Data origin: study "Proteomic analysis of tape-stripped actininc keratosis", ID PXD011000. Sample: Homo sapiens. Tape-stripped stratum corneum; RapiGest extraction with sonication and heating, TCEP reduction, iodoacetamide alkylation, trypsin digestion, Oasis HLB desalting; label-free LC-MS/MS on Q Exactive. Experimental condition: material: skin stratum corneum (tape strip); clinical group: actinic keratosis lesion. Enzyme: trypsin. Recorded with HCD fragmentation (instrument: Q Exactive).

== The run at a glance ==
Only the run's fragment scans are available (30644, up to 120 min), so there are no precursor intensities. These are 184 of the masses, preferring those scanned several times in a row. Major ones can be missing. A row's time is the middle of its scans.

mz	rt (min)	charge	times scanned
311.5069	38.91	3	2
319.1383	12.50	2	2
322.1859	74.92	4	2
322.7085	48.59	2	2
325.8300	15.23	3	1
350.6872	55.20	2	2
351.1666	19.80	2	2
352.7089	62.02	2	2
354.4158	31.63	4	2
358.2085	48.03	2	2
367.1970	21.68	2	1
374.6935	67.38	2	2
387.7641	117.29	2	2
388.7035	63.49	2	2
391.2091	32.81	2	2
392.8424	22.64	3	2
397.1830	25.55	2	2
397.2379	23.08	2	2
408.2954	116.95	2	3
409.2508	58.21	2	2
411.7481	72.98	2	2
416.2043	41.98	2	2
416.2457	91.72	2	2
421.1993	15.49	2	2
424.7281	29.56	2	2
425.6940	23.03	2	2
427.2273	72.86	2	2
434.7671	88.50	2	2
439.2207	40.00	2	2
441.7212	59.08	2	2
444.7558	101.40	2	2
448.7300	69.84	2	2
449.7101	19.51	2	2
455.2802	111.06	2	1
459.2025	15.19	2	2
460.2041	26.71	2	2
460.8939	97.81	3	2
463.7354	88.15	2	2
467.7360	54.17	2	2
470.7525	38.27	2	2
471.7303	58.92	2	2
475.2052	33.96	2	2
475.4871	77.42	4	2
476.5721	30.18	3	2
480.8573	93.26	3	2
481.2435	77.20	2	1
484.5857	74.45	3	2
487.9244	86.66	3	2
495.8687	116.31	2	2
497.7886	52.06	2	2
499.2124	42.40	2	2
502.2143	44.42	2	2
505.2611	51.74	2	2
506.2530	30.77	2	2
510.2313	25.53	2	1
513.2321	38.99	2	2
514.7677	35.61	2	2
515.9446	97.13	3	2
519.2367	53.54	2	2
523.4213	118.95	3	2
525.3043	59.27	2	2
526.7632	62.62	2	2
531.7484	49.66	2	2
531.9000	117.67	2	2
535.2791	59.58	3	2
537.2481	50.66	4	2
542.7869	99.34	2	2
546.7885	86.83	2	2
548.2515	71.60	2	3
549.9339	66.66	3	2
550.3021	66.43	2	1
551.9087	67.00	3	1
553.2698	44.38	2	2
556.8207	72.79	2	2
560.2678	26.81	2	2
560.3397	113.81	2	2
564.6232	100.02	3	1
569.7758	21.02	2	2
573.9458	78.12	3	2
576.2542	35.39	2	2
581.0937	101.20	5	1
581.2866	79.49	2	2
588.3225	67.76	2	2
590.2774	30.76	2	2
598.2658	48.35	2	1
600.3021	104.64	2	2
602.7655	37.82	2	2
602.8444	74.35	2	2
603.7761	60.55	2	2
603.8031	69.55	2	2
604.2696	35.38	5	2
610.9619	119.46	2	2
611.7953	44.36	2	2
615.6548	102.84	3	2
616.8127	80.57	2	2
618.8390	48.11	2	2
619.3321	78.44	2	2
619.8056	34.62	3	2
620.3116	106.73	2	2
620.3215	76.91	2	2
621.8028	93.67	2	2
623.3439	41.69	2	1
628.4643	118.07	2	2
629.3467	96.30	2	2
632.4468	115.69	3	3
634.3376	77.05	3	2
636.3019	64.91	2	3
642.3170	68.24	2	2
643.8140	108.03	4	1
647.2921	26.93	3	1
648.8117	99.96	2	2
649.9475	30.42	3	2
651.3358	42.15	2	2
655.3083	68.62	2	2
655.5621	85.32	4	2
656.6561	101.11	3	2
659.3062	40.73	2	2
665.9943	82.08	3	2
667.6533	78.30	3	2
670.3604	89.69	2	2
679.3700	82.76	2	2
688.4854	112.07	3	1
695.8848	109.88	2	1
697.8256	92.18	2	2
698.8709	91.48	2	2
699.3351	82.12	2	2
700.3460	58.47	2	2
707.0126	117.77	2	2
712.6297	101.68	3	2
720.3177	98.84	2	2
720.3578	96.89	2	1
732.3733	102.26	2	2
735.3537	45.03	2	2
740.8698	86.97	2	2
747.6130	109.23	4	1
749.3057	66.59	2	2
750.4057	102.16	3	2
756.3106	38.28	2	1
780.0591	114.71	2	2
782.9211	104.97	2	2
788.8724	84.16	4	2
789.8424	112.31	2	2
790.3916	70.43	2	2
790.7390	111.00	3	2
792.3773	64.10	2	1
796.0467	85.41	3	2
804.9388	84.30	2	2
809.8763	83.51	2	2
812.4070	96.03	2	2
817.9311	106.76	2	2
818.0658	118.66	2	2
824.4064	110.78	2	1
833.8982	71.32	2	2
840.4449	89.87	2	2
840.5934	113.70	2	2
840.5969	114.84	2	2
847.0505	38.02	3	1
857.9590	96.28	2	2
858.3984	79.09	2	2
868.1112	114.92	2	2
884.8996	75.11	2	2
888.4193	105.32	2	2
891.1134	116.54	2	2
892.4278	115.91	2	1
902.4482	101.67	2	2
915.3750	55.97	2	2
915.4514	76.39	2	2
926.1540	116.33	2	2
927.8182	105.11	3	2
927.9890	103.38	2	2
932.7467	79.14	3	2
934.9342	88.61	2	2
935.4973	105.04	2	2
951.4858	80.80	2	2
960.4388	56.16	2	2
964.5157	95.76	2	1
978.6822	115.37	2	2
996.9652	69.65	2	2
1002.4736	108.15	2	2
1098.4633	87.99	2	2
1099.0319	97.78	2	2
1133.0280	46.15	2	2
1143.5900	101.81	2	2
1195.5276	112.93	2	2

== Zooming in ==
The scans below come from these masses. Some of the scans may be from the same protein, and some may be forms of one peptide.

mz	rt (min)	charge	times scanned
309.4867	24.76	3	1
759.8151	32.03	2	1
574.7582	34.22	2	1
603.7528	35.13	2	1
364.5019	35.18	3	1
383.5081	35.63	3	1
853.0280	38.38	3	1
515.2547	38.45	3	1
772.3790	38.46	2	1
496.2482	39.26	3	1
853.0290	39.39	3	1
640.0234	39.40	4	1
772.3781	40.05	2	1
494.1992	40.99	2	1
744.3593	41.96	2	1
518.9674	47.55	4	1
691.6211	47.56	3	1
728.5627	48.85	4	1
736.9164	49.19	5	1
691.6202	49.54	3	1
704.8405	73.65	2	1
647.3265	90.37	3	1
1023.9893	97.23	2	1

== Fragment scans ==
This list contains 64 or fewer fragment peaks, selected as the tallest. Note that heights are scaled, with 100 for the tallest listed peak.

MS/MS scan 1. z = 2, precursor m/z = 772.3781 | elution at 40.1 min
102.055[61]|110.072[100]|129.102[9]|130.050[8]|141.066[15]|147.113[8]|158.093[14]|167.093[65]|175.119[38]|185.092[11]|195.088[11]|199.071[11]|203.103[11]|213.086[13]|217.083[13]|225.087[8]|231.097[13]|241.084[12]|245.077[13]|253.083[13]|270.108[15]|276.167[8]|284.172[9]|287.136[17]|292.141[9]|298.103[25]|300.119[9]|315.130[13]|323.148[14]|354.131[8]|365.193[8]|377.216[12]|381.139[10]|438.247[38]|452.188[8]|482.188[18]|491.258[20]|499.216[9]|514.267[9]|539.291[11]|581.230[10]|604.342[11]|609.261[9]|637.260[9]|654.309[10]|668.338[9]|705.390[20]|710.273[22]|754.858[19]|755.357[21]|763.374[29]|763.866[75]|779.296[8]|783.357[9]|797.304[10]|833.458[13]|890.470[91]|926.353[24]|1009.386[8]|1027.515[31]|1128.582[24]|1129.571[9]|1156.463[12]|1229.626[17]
Assigned peaks: 175.119 -> y1, 276.167 -> y2, 377.216 -> y3, 491.258 -> y4, 604.342 -> y5, 705.390 -> y6, 890.470 -> y8, 514.267 -> y9^2, 1128.582 -> y10, 1229.626 -> y11, 315.130 -> b2, 298.103 -> b2-NH3, 499.216 -> b4-H2O, 637.260 -> b5-NH3, 158.093 -> a1, 287.136 -> a2, 763.374 -> p-H2O^2, 763.866 -> p-NH3^2, 167.093 -> int(HG-CO), 185.092 -> int(TT-H2O), 195.088 -> int(HG), 203.103 -> int(TT), 213.086 -> int(ET-H2O), 231.097 -> int(ET), 323.148 -> int(HGQ), 102.055 -> immonium E, 110.072 -> immonium H
First choice: [Carbamidomethyl]-QETTHGQTINTTR
ID confidence: tentative
Alternative assignments: QE[Carbamidomethyl]TTHGQTINTTR [speculative]
The site of the modification is ambiguous.
Source protein: Filaggrin-2 (FLG2, Q5D862), if the peptide is right

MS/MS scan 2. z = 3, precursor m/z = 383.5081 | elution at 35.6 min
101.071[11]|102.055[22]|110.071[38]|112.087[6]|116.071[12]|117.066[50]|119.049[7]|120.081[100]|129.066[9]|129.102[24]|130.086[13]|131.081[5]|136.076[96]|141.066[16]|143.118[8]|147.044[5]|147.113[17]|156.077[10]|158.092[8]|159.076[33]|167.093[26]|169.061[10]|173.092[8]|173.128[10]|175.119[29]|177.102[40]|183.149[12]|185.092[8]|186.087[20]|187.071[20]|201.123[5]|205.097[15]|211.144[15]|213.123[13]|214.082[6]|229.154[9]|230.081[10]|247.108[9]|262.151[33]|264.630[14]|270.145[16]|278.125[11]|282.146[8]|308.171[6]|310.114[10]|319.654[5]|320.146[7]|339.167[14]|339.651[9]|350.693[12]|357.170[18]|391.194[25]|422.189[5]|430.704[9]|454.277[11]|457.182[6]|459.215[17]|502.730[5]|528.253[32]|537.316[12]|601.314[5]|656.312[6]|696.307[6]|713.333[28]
Assigned peaks: none made
First choice: no reliable match

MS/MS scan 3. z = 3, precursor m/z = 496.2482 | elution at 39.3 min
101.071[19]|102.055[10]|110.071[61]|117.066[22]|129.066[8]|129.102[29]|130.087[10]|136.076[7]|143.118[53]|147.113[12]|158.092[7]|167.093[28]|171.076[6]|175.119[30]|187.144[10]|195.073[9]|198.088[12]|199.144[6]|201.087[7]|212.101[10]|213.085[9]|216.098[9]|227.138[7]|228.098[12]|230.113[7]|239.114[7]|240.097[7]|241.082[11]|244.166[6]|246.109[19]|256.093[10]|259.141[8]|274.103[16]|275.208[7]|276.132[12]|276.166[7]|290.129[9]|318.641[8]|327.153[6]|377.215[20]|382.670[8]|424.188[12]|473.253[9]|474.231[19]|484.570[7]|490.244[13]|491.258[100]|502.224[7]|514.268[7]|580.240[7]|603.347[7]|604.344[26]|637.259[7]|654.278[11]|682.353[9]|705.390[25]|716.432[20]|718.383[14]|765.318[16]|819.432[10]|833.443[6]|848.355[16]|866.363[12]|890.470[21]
Assigned peaks: 175.119 -> y1, 276.166 -> y2, 377.215 -> y3, 491.258 -> y4, 604.344 -> y5, 705.390 -> y6, 833.443 -> y7, 890.470 -> y8, 514.268 -> y9^2, 654.278 -> b6, 158.092 -> y1-NH3, 259.141 -> y2-NH3, 474.231 -> y4-NH3, 240.097 -> b2-H2O, 241.082 -> b2-NH3, 580.240 -> b5-NH3, 290.129 -> b5-H2O^2, 637.259 -> b6-NH3, 318.641 -> b6-H2O^2, 765.318 -> b7-NH3, 382.670 -> b7-H2O^2, 866.363 -> b8-NH3, 101.071 -> a1, 230.113 -> a2, 490.244 -> p-H2O^3, 198.088 -> int(NT-H2O), 216.098 -> int(NT), 239.114 -> int(TH), 102.055 -> immonium E, 110.071 -> immonium H
First choice: QETTHGQTINTTR
ID confidence: firm
Source protein: Filaggrin-2 (FLG2, Q5D862)

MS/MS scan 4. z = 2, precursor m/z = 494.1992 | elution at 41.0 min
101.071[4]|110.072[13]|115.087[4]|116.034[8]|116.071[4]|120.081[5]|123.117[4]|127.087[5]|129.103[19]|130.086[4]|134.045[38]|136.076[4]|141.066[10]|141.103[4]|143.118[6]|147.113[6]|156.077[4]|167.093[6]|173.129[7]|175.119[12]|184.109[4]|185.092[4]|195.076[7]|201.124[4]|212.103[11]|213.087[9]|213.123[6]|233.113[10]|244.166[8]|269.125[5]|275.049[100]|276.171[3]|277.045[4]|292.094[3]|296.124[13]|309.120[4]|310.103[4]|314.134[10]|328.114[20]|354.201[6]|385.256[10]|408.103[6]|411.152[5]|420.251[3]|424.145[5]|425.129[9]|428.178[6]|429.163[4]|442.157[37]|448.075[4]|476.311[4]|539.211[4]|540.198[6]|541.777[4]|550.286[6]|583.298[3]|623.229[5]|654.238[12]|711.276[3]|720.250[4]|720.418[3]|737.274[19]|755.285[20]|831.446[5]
Assigned peaks: 134.045 -> y1, 233.113 -> y2, 212.103 -> b2, 442.157 -> b4, 539.211 -> b5, 654.238 -> b6, 755.285 -> b7, 116.034 -> y1-H2O, 195.076 -> b2-NH3, 309.120 -> b3-H2O, 310.103 -> b3-NH3, 424.145 -> b4-H2O, 425.129 -> b4-NH3, 737.274 -> b7-H2O, 184.109 -> a2, 296.124 -> int(PDT-H2O), 314.134 -> int(PDT), 328.114 -> int(PDD), 429.163 -> int(DPDT), 540.198 -> int(PDDPD)
First choice: NPDDPDTVD
ID confidence: firm
Source protein: Filaggrin-2 (FLG2, Q5D862)

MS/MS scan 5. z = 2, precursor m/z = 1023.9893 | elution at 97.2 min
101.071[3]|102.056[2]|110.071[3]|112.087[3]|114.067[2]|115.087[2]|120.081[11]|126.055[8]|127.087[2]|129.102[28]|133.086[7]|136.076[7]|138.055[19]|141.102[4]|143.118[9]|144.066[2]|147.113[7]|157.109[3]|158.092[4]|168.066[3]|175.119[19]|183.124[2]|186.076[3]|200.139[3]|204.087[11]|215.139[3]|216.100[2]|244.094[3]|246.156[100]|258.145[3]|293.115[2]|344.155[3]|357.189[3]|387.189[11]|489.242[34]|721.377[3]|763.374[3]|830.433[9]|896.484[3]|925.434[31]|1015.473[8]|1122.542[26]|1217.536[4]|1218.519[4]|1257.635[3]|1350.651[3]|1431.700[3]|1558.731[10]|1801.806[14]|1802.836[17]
Assigned peaks: 175.119 -> y1, 246.156 -> y2, 489.242 -> y4, 830.433 -> y7, 1122.542 -> y9, 1350.651 -> y11, 357.189 -> b3, 925.434 -> b9, 1217.536 -> b11, 1558.731 -> b14, 1801.806 -> b16, 157.109 -> y1-H2O, 158.092 -> y1-NH3, 344.155 -> y3-NH3, 1431.700 -> y12-H2O, 1015.473 -> p-NH3^2, 244.094 -> int(DQ), 293.115 -> int(YE), 101.071 -> immonium Q, 102.056 -> immonium E, 112.087 -> immonium R-NH3, 136.076 -> immonium Y
First choice: RAED[Dehydrated]GSVIDYELIDQDAR
ID confidence: speculative
Alternative assignments: RAEDGS[Dehydrated]VIDYELIDQDAR [speculative]; RAEDGSVID[Dehydrated]YELIDQDAR [speculative]
The site of the modification is ambiguous.
Source protein: Annexin A2 (ANXA2, P07355), if the peptide is right

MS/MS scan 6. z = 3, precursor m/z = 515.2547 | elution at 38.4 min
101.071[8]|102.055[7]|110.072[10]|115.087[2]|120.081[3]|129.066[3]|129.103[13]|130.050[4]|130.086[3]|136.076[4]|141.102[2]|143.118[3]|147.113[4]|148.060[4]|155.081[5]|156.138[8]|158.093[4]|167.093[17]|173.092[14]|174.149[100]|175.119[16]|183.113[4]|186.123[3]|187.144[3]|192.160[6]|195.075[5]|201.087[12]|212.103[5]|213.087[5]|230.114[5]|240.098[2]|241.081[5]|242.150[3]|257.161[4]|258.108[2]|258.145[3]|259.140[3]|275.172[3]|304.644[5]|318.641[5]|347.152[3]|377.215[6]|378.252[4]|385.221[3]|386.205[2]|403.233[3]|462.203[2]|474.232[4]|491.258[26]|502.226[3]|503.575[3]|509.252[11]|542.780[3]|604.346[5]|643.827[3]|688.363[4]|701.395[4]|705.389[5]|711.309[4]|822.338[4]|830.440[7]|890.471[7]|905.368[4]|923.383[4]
Relative to scan 3, the neutral mass is about 57.02 Da heavier. The peaks in common include that scan's y1, y3, y4, y5, y6 and y8. Moved by the same mass, divided by the ion's charge: that scan's b6 to 711.309, y9^2 to 542.780.
Assigned peaks: 175.119 -> y1, 377.215 -> y3, 491.258 -> y4, 604.346 -> y5, 705.389 -> y6, 890.471 -> y8, 542.780 -> y9^2, 643.827 -> y11^2, 258.108 -> b2, 711.309 -> b6, 158.093 -> y1-NH3, 259.140 -> y2-NH3, 474.232 -> y4-NH3, 688.363 -> y6-NH3, 240.098 -> b2-H2O, 241.081 -> b2-NH3, 318.641 -> b5-H2O^2, 347.152 -> b6-H2O^2, 822.338 -> b7-NH3, 923.383 -> b8-NH3, 101.071 -> a1, 230.114 -> a2, 509.252 -> p-H2O^3, 102.055 -> immonium E, 110.072 -> immonium H
First choice: QETTH[Carbamidomethyl]GQTINTTR
ID confidence: good
Source protein: Filaggrin-2 (FLG2, Q5D862)

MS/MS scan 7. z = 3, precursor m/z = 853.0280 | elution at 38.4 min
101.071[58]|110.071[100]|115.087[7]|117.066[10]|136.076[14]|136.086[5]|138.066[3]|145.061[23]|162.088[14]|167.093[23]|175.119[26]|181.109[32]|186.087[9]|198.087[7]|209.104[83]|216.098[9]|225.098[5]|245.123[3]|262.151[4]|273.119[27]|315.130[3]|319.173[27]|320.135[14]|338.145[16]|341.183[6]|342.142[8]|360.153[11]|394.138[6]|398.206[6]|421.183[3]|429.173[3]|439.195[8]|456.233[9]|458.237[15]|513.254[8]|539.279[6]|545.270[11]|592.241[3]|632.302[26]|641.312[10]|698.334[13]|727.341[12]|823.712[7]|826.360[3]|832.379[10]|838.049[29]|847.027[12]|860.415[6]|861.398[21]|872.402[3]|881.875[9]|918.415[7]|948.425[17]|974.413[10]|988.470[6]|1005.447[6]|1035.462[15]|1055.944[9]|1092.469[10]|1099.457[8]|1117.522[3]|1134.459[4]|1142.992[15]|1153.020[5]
Assigned peaks: 175.119 -> y1, 262.151 -> y2, 319.173 -> y3, 513.254 -> y4, 641.312 -> y5, 698.334 -> y6, 861.398 -> y7, 918.415 -> y8, 1005.447 -> y9, 1092.469 -> y10, 881.875 -> y17^2, 974.413 -> y19^2, 1055.944 -> y20^2, 1099.457 -> y21^2, 1142.992 -> y22^2, 145.061 -> b2, 273.119 -> b3, 360.153 -> b4, 1134.459 -> y22-NH3^2, 342.142 -> b4-H2O, 429.173 -> b5-H2O, 592.241 -> b6-H2O, 117.066 -> a2, 245.123 -> a3, 847.027 -> p-H2O^3, 186.087 -> int(GQ), 198.087 -> int(QS-H2O), 216.098 -> int(QS), 225.098 -> int(HS), 101.071 -> immonium Q, 110.071 -> immonium H, 136.076 -> immonium Y
First choice: SGQSSYGQHSSGSSQSSGYGQH[Carbamidomethyl]GSR
ID confidence: fair
Source protein: Filaggrin-2 (FLG2, Q5D862), if the peptide is right

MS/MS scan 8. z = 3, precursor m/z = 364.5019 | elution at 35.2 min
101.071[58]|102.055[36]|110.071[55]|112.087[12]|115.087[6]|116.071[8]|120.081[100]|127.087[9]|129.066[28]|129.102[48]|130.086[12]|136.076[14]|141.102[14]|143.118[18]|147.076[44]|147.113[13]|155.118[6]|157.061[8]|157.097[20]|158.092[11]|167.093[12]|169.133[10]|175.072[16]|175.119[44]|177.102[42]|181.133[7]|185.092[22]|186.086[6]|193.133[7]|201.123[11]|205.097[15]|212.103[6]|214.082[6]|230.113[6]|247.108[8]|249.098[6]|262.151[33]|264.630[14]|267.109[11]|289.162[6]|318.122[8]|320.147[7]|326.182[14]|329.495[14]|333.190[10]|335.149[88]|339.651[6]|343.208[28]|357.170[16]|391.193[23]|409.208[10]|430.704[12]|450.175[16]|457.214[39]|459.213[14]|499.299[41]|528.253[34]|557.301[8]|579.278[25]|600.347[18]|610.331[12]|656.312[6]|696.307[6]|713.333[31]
Assigned peaks: 175.119 -> y1, 262.151 -> y2, 391.193 -> y3, 528.253 -> y4, 264.630 -> y4^2, 656.312 -> y5, 713.333 -> y6, 357.170 -> y6^2, 430.704 -> y7^2, 459.213 -> y8^2, 175.072 -> b2, 158.092 -> y1-NH3, 320.147 -> y5-NH3^2, 696.307 -> y6-NH3, 157.061 -> b2-H2O, 214.082 -> b3-H2O, 147.076 -> a2, 101.071 -> immonium Q, 102.055 -> immonium E, 110.071 -> immonium H, 112.087 -> immonium R-NH3, 120.081 -> immonium F
First choice: SSGFGQHESR
ID confidence: firm
Source protein: Filaggrin-2 (FLG2, Q5D862)

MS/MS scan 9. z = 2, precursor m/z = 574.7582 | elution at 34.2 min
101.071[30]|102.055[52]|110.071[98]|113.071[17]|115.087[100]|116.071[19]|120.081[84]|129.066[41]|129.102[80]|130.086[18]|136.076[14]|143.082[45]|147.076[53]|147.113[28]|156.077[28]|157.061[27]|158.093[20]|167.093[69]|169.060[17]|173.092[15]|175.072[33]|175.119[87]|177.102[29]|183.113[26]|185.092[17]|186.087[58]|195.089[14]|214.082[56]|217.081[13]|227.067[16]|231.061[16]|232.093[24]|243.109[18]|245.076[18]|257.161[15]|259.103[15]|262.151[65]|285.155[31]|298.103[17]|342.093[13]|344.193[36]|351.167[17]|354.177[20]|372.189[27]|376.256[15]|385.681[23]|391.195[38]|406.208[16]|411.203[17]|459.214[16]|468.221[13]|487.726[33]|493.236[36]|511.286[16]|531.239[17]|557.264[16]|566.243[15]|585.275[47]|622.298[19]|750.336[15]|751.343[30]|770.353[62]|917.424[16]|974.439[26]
Against scan 8, this peptide measures about 57.02 Da heavier. Shared peaks include scan 8's b2, y1, y2 and y3. Moved by the same mass, divided by the ion's charge: scan 8's y4 to 585.275, y6 to 770.353, y6^2 to 385.681, y7^2 to 459.214, y8^2 to 487.726.
Assigned peaks: 175.119 -> y1, 262.151 -> y2, 391.195 -> y3, 585.275 -> y4, 770.353 -> y6, 385.681 -> y6^2, 917.424 -> y7, 459.214 -> y7^2, 974.439 -> y8, 487.726 -> y8^2, 531.239 -> y9^2, 175.072 -> b2, 232.093 -> b3, 158.093 -> y1-NH3, 157.061 -> b2-H2O, 214.082 -> b3-H2O, 147.076 -> a2, 566.243 -> p-NH3^2, 186.087 -> int(GQ), 217.081 -> int(ES), 101.071 -> immonium Q, 102.055 -> immonium E, 110.071 -> immonium H, 120.081 -> immonium F
First choice: SSGFGQH[Carbamidomethyl]ESR
ID confidence: fair
Source protein: Filaggrin-2 (FLG2, Q5D862), if the peptide is right

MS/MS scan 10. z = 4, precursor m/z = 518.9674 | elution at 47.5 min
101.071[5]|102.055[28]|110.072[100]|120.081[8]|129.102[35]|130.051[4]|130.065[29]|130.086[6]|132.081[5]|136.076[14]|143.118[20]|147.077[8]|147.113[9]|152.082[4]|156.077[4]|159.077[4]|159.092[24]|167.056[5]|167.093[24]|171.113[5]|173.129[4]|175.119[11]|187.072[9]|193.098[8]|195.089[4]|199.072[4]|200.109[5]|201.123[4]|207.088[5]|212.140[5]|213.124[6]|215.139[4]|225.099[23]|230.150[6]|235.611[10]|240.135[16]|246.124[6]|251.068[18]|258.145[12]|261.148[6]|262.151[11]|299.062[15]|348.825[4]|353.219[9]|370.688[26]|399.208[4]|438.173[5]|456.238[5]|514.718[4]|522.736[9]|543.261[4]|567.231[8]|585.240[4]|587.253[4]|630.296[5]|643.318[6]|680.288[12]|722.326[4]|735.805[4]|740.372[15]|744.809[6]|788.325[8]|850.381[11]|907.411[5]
Assigned peaks: 175.119 -> y1, 262.151 -> y2, 399.208 -> y3, 200.109 -> y3^2, 543.261 -> y5, 630.296 -> y6, 850.381 -> y8, 522.736 -> y9^2, 348.825 -> y9^3, 587.253 -> y10^2, 680.288 -> y12^2, 744.809 -> y13^2, 788.325 -> y14^2, 225.099 -> b2, 585.240 -> b5, 735.805 -> y13-H2O^2, 207.088 -> b2-H2O, 567.231 -> b5-H2O, 159.077 -> int(EG-CO), 167.093 -> int(GH-CO), 187.072 -> int(EG), 195.089 -> int(GH), 102.055 -> immonium E, 110.072 -> immonium H, 136.076 -> immonium Y, 159.092 -> immonium W
First choice: HSSWSEGEEH[Carbamidomethyl]GYSSGHSR
ID confidence: fair
Source protein: Filaggrin-2 (FLG2, Q5D862), if the peptide is right

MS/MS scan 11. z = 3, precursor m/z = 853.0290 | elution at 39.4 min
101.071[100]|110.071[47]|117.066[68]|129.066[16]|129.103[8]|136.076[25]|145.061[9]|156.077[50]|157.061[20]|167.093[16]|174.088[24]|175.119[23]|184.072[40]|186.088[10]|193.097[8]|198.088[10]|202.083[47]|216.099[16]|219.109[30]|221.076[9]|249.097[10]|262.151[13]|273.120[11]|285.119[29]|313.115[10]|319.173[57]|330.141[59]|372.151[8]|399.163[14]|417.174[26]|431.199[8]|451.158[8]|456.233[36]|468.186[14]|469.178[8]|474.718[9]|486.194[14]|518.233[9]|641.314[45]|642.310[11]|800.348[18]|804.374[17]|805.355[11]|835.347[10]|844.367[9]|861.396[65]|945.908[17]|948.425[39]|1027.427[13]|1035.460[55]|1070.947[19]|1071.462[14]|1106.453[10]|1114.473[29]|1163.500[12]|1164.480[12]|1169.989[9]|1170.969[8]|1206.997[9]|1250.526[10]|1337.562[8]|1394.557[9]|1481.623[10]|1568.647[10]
Assigned peaks: 175.119 -> y1, 262.151 -> y2, 319.173 -> y3, 456.233 -> y4, 641.314 -> y6, 804.374 -> y7, 861.396 -> y8, 431.199 -> y8^2, 948.425 -> y9, 474.718 -> y9^2, 1035.460 -> y10, 518.233 -> y10^2, 1481.623 -> y15, 945.908 -> y19^2, 1027.427 -> y20^2, 1070.947 -> y21^2, 1114.473 -> y22^2, 1206.997 -> y24^2, 145.061 -> b1, 202.083 -> b2, 330.141 -> b3, 417.174 -> b4, 1394.557 -> b14, 844.367 -> y8-NH3, 1169.989 -> y23-NH3^2, 184.072 -> b2-H2O, 313.115 -> b3-NH3, 399.163 -> b4-H2O, 486.194 -> b5-H2O, 117.066 -> a1, 174.088 -> a2, 186.088 -> int(GQ), 198.088 -> int(QS-H2O), 216.099 -> int(QS), 273.120 -> int(GQS), 101.071 -> immonium Q, 110.071 -> immonium H, 136.076 -> immonium Y
First choice: [Carbamidomethyl]-SGQSSYGQHSSGSSQSSGYGQHGSR
ID confidence: good
Source protein: Filaggrin-2 (FLG2, Q5D862)

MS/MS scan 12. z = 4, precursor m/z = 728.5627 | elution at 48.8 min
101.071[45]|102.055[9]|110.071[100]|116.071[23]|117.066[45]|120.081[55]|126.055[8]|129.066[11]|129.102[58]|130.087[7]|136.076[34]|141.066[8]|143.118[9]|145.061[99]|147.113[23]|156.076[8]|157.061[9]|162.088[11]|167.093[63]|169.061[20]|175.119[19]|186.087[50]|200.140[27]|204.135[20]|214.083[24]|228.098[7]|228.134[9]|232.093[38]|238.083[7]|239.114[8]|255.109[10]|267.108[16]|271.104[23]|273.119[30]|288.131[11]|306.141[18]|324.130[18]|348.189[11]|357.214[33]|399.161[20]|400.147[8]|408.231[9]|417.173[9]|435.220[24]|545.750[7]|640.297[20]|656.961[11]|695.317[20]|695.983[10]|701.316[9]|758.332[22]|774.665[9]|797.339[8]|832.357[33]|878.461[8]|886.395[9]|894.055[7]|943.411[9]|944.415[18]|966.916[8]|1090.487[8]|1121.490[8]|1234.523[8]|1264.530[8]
Assigned peaks: none made
First choice: not identified

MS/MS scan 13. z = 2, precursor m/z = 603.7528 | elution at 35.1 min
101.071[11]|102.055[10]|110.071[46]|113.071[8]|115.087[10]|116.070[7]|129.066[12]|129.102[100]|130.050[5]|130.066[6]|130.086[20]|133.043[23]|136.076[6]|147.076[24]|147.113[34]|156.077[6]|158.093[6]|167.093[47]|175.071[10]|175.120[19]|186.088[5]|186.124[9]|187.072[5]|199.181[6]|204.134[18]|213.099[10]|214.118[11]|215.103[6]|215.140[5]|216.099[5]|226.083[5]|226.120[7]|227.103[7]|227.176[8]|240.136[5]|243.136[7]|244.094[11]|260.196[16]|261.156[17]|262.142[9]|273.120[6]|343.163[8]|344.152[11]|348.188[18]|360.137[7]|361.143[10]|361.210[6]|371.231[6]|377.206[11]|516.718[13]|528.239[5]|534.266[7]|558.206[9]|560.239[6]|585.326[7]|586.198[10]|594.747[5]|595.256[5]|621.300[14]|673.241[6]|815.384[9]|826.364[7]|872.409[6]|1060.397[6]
Assigned peaks: 147.113 -> y1, 204.134 -> y2, 261.156 -> y3, 348.188 -> y4, 534.266 -> y5, 621.300 -> y6, 815.384 -> y7, 872.409 -> y8, 516.718 -> y9^2, 560.239 -> y10^2, 175.071 -> b2, 586.198 -> b5, 673.241 -> b6, 1060.397 -> b10, 129.102 -> y1-H2O, 130.086 -> y1-NH3, 186.124 -> y2-H2O, 147.076 -> a2, 558.206 -> a5, 594.747 -> p-H2O^2, 110.071 -> immonium H, 133.043 -> immonium C(cam)
First choice: SSC[Carbamidomethyl]GH[Carbamidomethyl]SWSGGK
ID confidence: good
Source protein: Filaggrin-2 (FLG2, Q5D862)

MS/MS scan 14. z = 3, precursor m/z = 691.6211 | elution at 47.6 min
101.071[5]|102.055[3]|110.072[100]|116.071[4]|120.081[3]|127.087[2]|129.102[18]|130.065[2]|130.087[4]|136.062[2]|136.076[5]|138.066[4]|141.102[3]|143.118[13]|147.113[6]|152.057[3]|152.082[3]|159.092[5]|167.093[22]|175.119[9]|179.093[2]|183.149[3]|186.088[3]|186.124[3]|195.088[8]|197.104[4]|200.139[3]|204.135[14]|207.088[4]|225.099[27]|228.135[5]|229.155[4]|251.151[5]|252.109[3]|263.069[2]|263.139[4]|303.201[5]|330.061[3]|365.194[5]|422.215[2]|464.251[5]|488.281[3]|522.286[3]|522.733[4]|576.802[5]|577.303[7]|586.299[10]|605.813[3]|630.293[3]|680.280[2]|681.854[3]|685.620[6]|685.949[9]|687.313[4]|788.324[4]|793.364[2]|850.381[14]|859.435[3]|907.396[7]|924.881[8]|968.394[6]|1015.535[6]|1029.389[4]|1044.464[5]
Assigned peaks: 175.119 -> y1, 630.293 -> y6, 793.364 -> y7, 850.381 -> y8, 1044.464 -> y9, 522.733 -> y9^2, 680.280 -> y12^2, 788.324 -> y14^2, 924.881 -> y16^2, 968.394 -> y17^2, 225.099 -> b2, 1029.389 -> b9, 207.088 -> b2-H2O, 197.104 -> a2, 685.620 -> p-H2O^3, 685.949 -> p-NH3^3, 167.093 -> int(GH-CO), 195.088 -> int(GH), 252.109 -> int(H[Carbamidomethyl]G), 102.055 -> immonium E, 110.072 -> immonium H, 136.076 -> immonium Y, 159.092 -> immonium W
First choice: HSSWSEGEEH[Carbamidomethyl]GYSSGHSR
ID confidence: tentative
Alternative assignments: HSSWSEGEEHGYSSGH[Carbamidomethyl]SR [speculative]
The site of the modification is ambiguous.
Source protein: Filaggrin-2 (FLG2, Q5D862), if the peptide is right

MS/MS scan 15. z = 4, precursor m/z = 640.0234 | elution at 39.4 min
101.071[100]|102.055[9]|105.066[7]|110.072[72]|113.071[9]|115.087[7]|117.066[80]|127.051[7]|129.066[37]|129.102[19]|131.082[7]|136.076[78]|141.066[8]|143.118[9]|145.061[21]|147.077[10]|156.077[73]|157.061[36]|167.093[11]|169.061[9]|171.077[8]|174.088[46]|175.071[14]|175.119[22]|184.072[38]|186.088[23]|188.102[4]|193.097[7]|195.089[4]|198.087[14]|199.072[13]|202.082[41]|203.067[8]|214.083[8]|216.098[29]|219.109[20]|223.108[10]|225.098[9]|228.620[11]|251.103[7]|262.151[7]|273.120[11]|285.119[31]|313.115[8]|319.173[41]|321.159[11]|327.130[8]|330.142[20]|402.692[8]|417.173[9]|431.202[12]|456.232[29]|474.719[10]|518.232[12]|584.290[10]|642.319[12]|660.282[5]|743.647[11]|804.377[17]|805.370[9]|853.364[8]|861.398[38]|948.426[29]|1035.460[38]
The same neutral mass as scan 11, in a different charge state and at about the same time. Recurring here: scan 11's y4, y7, y8, y8^2, y9, y9^2, y10 and y10^2.
Assigned peaks: 175.119 -> y1, 262.151 -> y2, 319.173 -> y3, 456.232 -> y4, 228.620 -> y4^2, 584.290 -> y5, 321.159 -> y6^2, 804.377 -> y7, 402.692 -> y7^2, 861.398 -> y8, 431.202 -> y8^2, 948.426 -> y9, 474.719 -> y9^2, 1035.460 -> y10, 518.232 -> y10^2, 853.364 -> y17^2, 145.061 -> b1, 202.082 -> b2, 330.142 -> b3, 417.173 -> b4, 184.072 -> b2-H2O, 313.115 -> b3-NH3, 117.066 -> a1, 174.088 -> a2, 147.077 -> int(SS-CO), 157.061 -> int(SS-H2O), 167.093 -> int(HG-CO), 175.071 -> int(SS), 186.088 -> int(GQ), 188.102 -> int(QS-CO), 195.089 -> int(HG), 198.087 -> int(QS-H2O), 216.098 -> int(QS), 223.108 -> int(SY-CO), 225.098 -> int(HS), 251.103 -> int(SY), 273.120 -> int(GQS), 101.071 -> immonium Q, 110.072 -> immonium H, 136.076 -> immonium Y
First choice: [Carbamidomethyl]-SGQSSYGQHSSGSSQSSGYGQHGSR
ID confidence: good
Source protein: Filaggrin-2 (FLG2, Q5D862)

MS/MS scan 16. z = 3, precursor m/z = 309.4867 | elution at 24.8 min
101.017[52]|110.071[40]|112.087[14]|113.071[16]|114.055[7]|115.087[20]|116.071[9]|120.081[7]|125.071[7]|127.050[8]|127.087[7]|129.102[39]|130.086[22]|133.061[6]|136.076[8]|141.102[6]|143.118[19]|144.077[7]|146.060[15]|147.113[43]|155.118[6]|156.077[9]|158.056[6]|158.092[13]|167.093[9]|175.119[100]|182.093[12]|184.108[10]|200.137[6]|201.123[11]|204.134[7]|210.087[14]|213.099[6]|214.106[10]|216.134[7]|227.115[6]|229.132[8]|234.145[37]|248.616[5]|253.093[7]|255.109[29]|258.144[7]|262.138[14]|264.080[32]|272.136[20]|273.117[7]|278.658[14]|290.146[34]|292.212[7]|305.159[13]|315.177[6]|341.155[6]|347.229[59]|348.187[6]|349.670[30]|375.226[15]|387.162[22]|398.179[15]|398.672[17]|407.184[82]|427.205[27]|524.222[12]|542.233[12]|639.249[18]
Assigned peaks: 175.119 -> y1, 290.146 -> y2, 427.205 -> y3, 214.106 -> y3^2, 542.233 -> y4, 349.670 -> y5^2, 407.184 -> y6^2, 158.092 -> y1-NH3, 272.136 -> y2-H2O, 273.117 -> y2-NH3, 524.222 -> y4-H2O, 341.155 -> y5-NH3^2, 398.179 -> y6-H2O^2, 398.672 -> y6-NH3^2, 184.108 -> b3-H2O^2, 201.123 -> a2, 387.162 -> int(DRD), 110.071 -> immonium H, 112.087 -> immonium R-NH3
First choice: LDRDHDR
ID confidence: firm
Source protein: Filaggrin-2 (FLG2, Q5D862)

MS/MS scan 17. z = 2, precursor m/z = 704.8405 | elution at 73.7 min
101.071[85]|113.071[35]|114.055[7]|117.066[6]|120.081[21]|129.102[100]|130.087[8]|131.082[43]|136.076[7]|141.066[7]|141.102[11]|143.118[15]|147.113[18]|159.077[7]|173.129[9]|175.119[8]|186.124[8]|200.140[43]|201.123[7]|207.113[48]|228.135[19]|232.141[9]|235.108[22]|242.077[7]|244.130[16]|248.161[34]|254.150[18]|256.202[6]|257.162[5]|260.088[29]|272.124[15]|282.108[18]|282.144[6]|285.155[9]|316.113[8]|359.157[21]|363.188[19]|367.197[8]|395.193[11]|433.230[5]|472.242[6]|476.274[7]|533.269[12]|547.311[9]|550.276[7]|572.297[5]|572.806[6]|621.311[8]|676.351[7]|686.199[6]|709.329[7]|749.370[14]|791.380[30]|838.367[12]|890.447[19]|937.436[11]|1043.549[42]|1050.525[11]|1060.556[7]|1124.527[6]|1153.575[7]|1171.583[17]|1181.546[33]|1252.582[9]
Assigned peaks: 175.119 -> y1, 232.141 -> y2, 709.329 -> y6, 838.367 -> y7, 937.436 -> y8, 1050.525 -> y9, 260.088 -> b2, 359.157 -> b3, 472.242 -> b4, 242.077 -> b2-H2O, 117.066 -> a1, 101.071 -> immonium Q, 136.076 -> immonium Y
First choice: [Carbamidomethyl]-SDVLVEYQGEGR
ID confidence: speculative
Source protein: N-acetylglucosamine-6-sulfatase (GNS, P15586), if the peptide is right

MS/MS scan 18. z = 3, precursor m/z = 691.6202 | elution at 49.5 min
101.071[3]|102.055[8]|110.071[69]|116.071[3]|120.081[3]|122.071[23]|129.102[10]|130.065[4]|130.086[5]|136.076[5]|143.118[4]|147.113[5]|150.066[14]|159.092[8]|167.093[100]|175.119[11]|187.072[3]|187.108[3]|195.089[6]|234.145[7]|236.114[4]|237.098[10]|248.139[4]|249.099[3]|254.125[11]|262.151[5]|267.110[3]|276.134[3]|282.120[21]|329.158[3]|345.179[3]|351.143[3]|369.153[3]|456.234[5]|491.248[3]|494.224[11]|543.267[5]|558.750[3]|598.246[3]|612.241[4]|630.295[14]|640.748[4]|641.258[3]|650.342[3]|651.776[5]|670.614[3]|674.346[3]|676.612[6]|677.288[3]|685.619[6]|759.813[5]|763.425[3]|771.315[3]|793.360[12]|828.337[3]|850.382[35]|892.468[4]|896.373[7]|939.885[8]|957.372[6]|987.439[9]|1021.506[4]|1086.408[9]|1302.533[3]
Assigned peaks: 175.119 -> y1, 262.151 -> y2, 456.234 -> y4, 543.267 -> y5, 630.295 -> y6, 793.360 -> y7, 850.382 -> y8, 987.439 -> y9, 494.224 -> y9^2, 558.750 -> y10^2, 1302.533 -> y12, 651.776 -> y12^2, 759.813 -> y14^2, 896.373 -> y16^2, 939.885 -> y17^2, 282.120 -> b2, 369.153 -> b3, 771.315 -> b6, 828.337 -> b7, 957.372 -> b8, 1086.408 -> b9, 612.241 -> b10^2, 640.748 -> b11^2, 351.143 -> b3-H2O, 167.093 -> a1, 254.125 -> a2, 685.619 -> p-H2O^3, 187.072 -> int(EG), 195.089 -> int(HG), 249.099 -> int(EH-H2O), 267.110 -> int(EH), 102.055 -> immonium E, 110.071 -> immonium H, 136.076 -> immonium Y, 159.092 -> immonium W
First choice: H[Carbamidomethyl]SSWSEGEEHGYSSGHSR
ID confidence: tentative
Alternative assignments: [Carbamidomethyl]-HSSWSEGEEHGYSSGHSR [tentative]
The site of the modification is ambiguous.
Source protein: Filaggrin-2 (FLG2, Q5D862)

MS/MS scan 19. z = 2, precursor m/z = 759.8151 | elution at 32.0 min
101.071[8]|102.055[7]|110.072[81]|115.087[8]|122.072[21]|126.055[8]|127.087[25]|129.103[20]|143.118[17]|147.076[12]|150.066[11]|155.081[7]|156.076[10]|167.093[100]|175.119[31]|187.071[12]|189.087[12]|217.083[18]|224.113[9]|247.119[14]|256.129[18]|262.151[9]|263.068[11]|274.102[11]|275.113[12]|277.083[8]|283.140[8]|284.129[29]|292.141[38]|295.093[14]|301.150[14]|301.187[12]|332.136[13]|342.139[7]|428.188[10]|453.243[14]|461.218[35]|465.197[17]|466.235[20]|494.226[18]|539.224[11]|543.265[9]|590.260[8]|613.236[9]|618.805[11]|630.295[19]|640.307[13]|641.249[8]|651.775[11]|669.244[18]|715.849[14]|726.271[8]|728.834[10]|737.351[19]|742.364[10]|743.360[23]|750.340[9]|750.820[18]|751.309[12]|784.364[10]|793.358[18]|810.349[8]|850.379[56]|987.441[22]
Assigned peaks: 175.119 -> y1, 262.151 -> y2, 543.265 -> y5, 630.295 -> y6, 793.358 -> y7, 850.379 -> y8, 987.441 -> y9, 494.226 -> y9^2, 651.775 -> y12^2, 217.083 -> b2, 274.102 -> b3, 669.244 -> b6, 726.271 -> b7, 189.087 -> a2, 641.249 -> a6, 750.820 -> p-H2O^2, 751.309 -> p-NH3^2, 102.055 -> immonium E, 110.072 -> immonium H
First choice: SEGEEHGYSSGHSR
ID confidence: firm
Source protein: Filaggrin-2 (FLG2, Q5D862)

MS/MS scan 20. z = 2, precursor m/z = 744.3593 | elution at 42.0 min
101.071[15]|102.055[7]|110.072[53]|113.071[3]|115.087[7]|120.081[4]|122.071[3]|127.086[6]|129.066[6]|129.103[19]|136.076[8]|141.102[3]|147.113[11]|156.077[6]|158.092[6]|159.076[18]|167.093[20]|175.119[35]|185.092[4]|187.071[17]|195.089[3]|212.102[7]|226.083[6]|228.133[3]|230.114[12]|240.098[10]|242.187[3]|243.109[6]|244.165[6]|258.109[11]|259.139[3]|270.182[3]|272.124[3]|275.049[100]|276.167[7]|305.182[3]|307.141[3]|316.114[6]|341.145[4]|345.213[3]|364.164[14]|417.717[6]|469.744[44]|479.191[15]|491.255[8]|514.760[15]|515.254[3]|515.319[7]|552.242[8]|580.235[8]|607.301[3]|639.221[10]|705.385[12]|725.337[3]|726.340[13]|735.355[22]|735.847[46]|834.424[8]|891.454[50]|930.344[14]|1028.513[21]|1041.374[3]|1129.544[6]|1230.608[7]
Relative to scan 3, this peptide measures about 0.98 Da heavier. Recurring here: that scan's y1, y2, y4 and y6. Moved by the same mass, divided by the ion's charge: that scan's y7 to 834.424, y8 to 891.454, y9^2 to 514.760.
Assigned peaks: 175.119 -> y1, 276.167 -> y2, 491.255 -> y4, 705.385 -> y6, 834.424 -> y7, 417.717 -> y7^2, 891.454 -> y8, 1028.513 -> y9, 514.760 -> y9^2, 1230.608 -> y11, 258.109 -> b2, 158.092 -> y1-NH3, 259.139 -> y2-NH3, 607.301 -> y11-NH3^2, 240.098 -> b2-H2O, 341.145 -> b3-H2O, 580.235 -> b5-NH3, 101.071 -> a1, 230.114 -> a2, 735.355 -> p-H2O^2, 735.847 -> p-NH3^2, 159.076 -> int(GQ[Deamidated]-CO), 167.093 -> int(HG-CO), 187.071 -> int(GQ[Deamidated]), 195.089 -> int(HG), 228.133 -> int(IN), 102.055 -> immonium E, 110.072 -> immonium H
First choice: QETTHGQ[Deamidated]TINTTR
ID confidence: firm
Source protein: Filaggrin-2 (FLG2, Q5D862)

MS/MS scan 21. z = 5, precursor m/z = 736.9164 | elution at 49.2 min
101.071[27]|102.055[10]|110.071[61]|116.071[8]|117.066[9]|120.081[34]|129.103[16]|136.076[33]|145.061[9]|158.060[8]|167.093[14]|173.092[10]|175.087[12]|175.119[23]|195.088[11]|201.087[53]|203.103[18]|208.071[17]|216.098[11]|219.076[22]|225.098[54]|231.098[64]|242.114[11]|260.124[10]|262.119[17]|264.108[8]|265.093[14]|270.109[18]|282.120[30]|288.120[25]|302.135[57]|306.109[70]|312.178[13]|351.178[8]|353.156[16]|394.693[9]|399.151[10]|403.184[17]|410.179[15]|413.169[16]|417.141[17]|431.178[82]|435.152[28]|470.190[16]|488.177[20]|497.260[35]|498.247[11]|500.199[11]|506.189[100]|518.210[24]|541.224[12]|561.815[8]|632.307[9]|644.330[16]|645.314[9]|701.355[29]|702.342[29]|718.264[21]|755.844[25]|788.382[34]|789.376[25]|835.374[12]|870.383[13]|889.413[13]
Assigned peaks: 175.119 -> y1, 312.178 -> y2, 497.260 -> y4, 644.330 -> y5, 701.355 -> y6, 351.178 -> y6^2, 788.382 -> y7, 394.693 -> y7^2, 145.061 -> b1, 282.120 -> b2, 410.179 -> b3, 264.108 -> b2-H2O, 117.066 -> a1, 262.119 -> int(GFG), 353.156 -> int(HQS), 101.071 -> immonium Q, 110.071 -> immonium H, 120.081 -> immonium F, 136.076 -> immonium Y
First choice: [Carbamidomethyl]-SHQSSYGQHGSGSSQSSGYGQHGSSSGQTSGFGQHR
ID confidence: speculative
Alternative assignments: SH[Carbamidomethyl]QSSYGQHGSGSSQSSGYGQHGSSSGQTSGFGQHR [speculative]
The site of the modification is ambiguous.
Source protein: Filaggrin-2 (FLG2, Q5D862), if the peptide is right

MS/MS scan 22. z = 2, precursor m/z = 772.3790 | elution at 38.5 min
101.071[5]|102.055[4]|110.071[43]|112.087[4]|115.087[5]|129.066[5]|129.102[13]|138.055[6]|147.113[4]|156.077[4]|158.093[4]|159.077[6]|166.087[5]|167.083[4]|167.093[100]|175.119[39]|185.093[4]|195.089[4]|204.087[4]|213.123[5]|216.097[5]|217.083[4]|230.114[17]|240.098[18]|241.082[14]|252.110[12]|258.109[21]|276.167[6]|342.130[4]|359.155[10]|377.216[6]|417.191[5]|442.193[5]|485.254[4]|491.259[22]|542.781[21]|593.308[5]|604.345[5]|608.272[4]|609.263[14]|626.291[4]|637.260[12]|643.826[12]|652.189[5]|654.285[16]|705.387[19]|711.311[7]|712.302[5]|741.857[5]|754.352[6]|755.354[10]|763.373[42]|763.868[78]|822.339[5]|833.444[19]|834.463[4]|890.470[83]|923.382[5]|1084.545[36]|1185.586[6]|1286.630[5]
Same neutral mass as scan 6, in a different charge state and at about the same time. Recurring here: that scan's y1, y3, y4, y5, y6, y8, y9^2 and y11^2.
Assigned peaks: 175.119 -> y1, 276.167 -> y2, 377.216 -> y3, 491.259 -> y4, 604.345 -> y5, 705.387 -> y6, 833.444 -> y7, 890.470 -> y8, 1084.545 -> y9, 542.781 -> y9^2, 1185.586 -> y10, 593.308 -> y10^2, 1286.630 -> y11, 643.826 -> y11^2, 258.109 -> b2, 359.155 -> b3, 654.285 -> b5, 711.311 -> b6, 158.093 -> y1-NH3, 240.098 -> b2-H2O, 241.082 -> b2-NH3, 342.130 -> b3-NH3, 442.193 -> b4-H2O, 637.260 -> b5-NH3, 822.339 -> b7-NH3, 923.382 -> b8-NH3, 626.291 -> b11-NH3^2, 101.071 -> a1, 230.114 -> a2, 763.373 -> p-H2O^2, 763.868 -> p-NH3^2, 216.097 -> int(NT), 252.110 -> int(H[Carbamidomethyl]G), 102.055 -> immonium E, 110.071 -> immonium H, 112.087 -> immonium R-NH3
First choice: QETTH[Carbamidomethyl]GQTINTTR
ID confidence: good
Source protein: Filaggrin-2 (FLG2, Q5D862)

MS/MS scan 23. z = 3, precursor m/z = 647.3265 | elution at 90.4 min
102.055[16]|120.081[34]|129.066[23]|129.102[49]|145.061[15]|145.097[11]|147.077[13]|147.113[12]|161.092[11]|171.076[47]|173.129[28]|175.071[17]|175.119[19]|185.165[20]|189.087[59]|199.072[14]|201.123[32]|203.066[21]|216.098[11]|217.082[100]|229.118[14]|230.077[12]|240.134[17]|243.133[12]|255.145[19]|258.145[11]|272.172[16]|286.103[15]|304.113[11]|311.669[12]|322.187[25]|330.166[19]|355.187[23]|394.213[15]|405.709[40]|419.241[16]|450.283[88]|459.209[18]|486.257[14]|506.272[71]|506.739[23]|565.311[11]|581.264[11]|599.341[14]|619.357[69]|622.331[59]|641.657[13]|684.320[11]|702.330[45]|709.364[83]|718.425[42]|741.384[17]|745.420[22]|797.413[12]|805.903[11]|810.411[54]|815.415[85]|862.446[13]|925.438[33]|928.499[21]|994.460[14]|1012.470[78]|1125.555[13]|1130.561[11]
Assigned peaks: 147.113 -> y1, 450.283 -> y3, 565.311 -> y4, 622.331 -> y5, 311.669 -> y5^2, 709.364 -> y6, 355.187 -> y6^2, 810.411 -> y7, 405.709 -> y7^2, 925.438 -> y8, 1012.470 -> y9, 506.739 -> y9^2, 1125.555 -> y10, 741.384 -> y13^2, 805.903 -> y14^2, 862.446 -> y15^2, 217.082 -> b2, 330.166 -> b3, 459.209 -> b4, 702.330 -> b6, 815.415 -> b7, 928.499 -> b8, 1130.561 -> b10, 129.102 -> y1-H2O, 994.460 -> y9-H2O, 199.072 -> b2-H2O, 684.320 -> b6-H2O, 189.087 -> a2, 641.657 -> p-NH3^3, 145.061 -> int(SG), 173.129 -> int(IS-CO), 175.071 -> int(SD-CO), 201.123 -> int(IS), 203.066 -> int(SD), 229.118 -> int(DL), 240.134 -> int(EK-H2O), 243.133 -> int(LE), 258.145 -> int(EK), 286.103 -> int(SDT-H2O), 304.113 -> int(SDT), 486.257 -> int(DLEK), 102.055 -> immonium E, 120.081 -> immonium F
First choice: TDLEKDIISDTSGDFRK
ID confidence: firm
Source protein: Annexin A2 (ANXA2, P07355) (or a close relative)

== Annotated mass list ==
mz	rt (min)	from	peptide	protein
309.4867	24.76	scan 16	LDRDHDR	FLG2
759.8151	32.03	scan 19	SEGEEHGYSSGHSR	FLG2
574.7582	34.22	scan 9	SSGFGQH[Carbamidomethyl]ESR (uncertain)	FLG2, if the peptide is right
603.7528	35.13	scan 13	SSC[Carbamidomethyl]GH[Carbamidomethyl]SWSGGK	FLG2
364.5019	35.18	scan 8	SSGFGQHESR	FLG2
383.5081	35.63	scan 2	unassigned	-
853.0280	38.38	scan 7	SGQSSYGQHSSGSSQSSGYGQH[Carbamidomethyl]GSR (uncertain)	FLG2, if the peptide is right
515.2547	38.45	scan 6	QETTH[Carbamidomethyl]GQTINTTR	FLG2
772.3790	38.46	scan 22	QETTH[Carbamidomethyl]GQTINTTR	FLG2
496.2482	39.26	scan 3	QETTHGQTINTTR	FLG2
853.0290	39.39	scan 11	[Carbamidomethyl]-SGQSSYGQHSSGSSQSSGYGQHGSR	FLG2
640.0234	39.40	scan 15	[Carbamidomethyl]-SGQSSYGQHSSGSSQSSGYGQHGSR	FLG2
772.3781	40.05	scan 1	[Carbamidomethyl]-QETTHGQTINTTR (uncertain)	FLG2, if the peptide is right
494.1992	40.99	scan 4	NPDDPDTVD	FLG2
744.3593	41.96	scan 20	QETTHGQ[Deamidated]TINTTR	FLG2
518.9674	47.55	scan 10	HSSWSEGEEH[Carbamidomethyl]GYSSGHSR (uncertain)	FLG2, if the peptide is right
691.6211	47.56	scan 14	HSSWSEGEEH[Carbamidomethyl]GYSSGHSR (uncertain)	FLG2, if the peptide is right
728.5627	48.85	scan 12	unassigned	-
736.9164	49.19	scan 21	[Carbamidomethyl]-SHQSSYGQHGSGSSQSSGYGQHGSSSGQTSGFGQHR (only a guess)	FLG2, if the peptide is right
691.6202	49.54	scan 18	H[Carbamidomethyl]SSWSEGEEHGYSSGHSR (site uncertain)	FLG2
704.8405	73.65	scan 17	[Carbamidomethyl]-SDVLVEYQGEGR (only a guess)	GNS, if the peptide is right
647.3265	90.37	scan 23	TDLEKDIISDTSGDFRK	ANXA2 (or a close relative)
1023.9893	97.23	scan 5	RAED[Dehydrated]GSVIDYELIDQDAR (only a guess)	ANXA2, if the peptide is right

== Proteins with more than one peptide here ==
- Scans 3, 4, 6, 8, 11, 13, 15, 16, 18, 19, 20 and 22: 8 peptides of Filaggrin-2 (FLG2, Q5D862). These scans cover residues 47-55, 61-67, 131-148, 184-194, 528-537, 613-637 and 1236-1248 of its 2391 residues. Scans 1, 7, 9, 10, 14 and 21 may belong here too.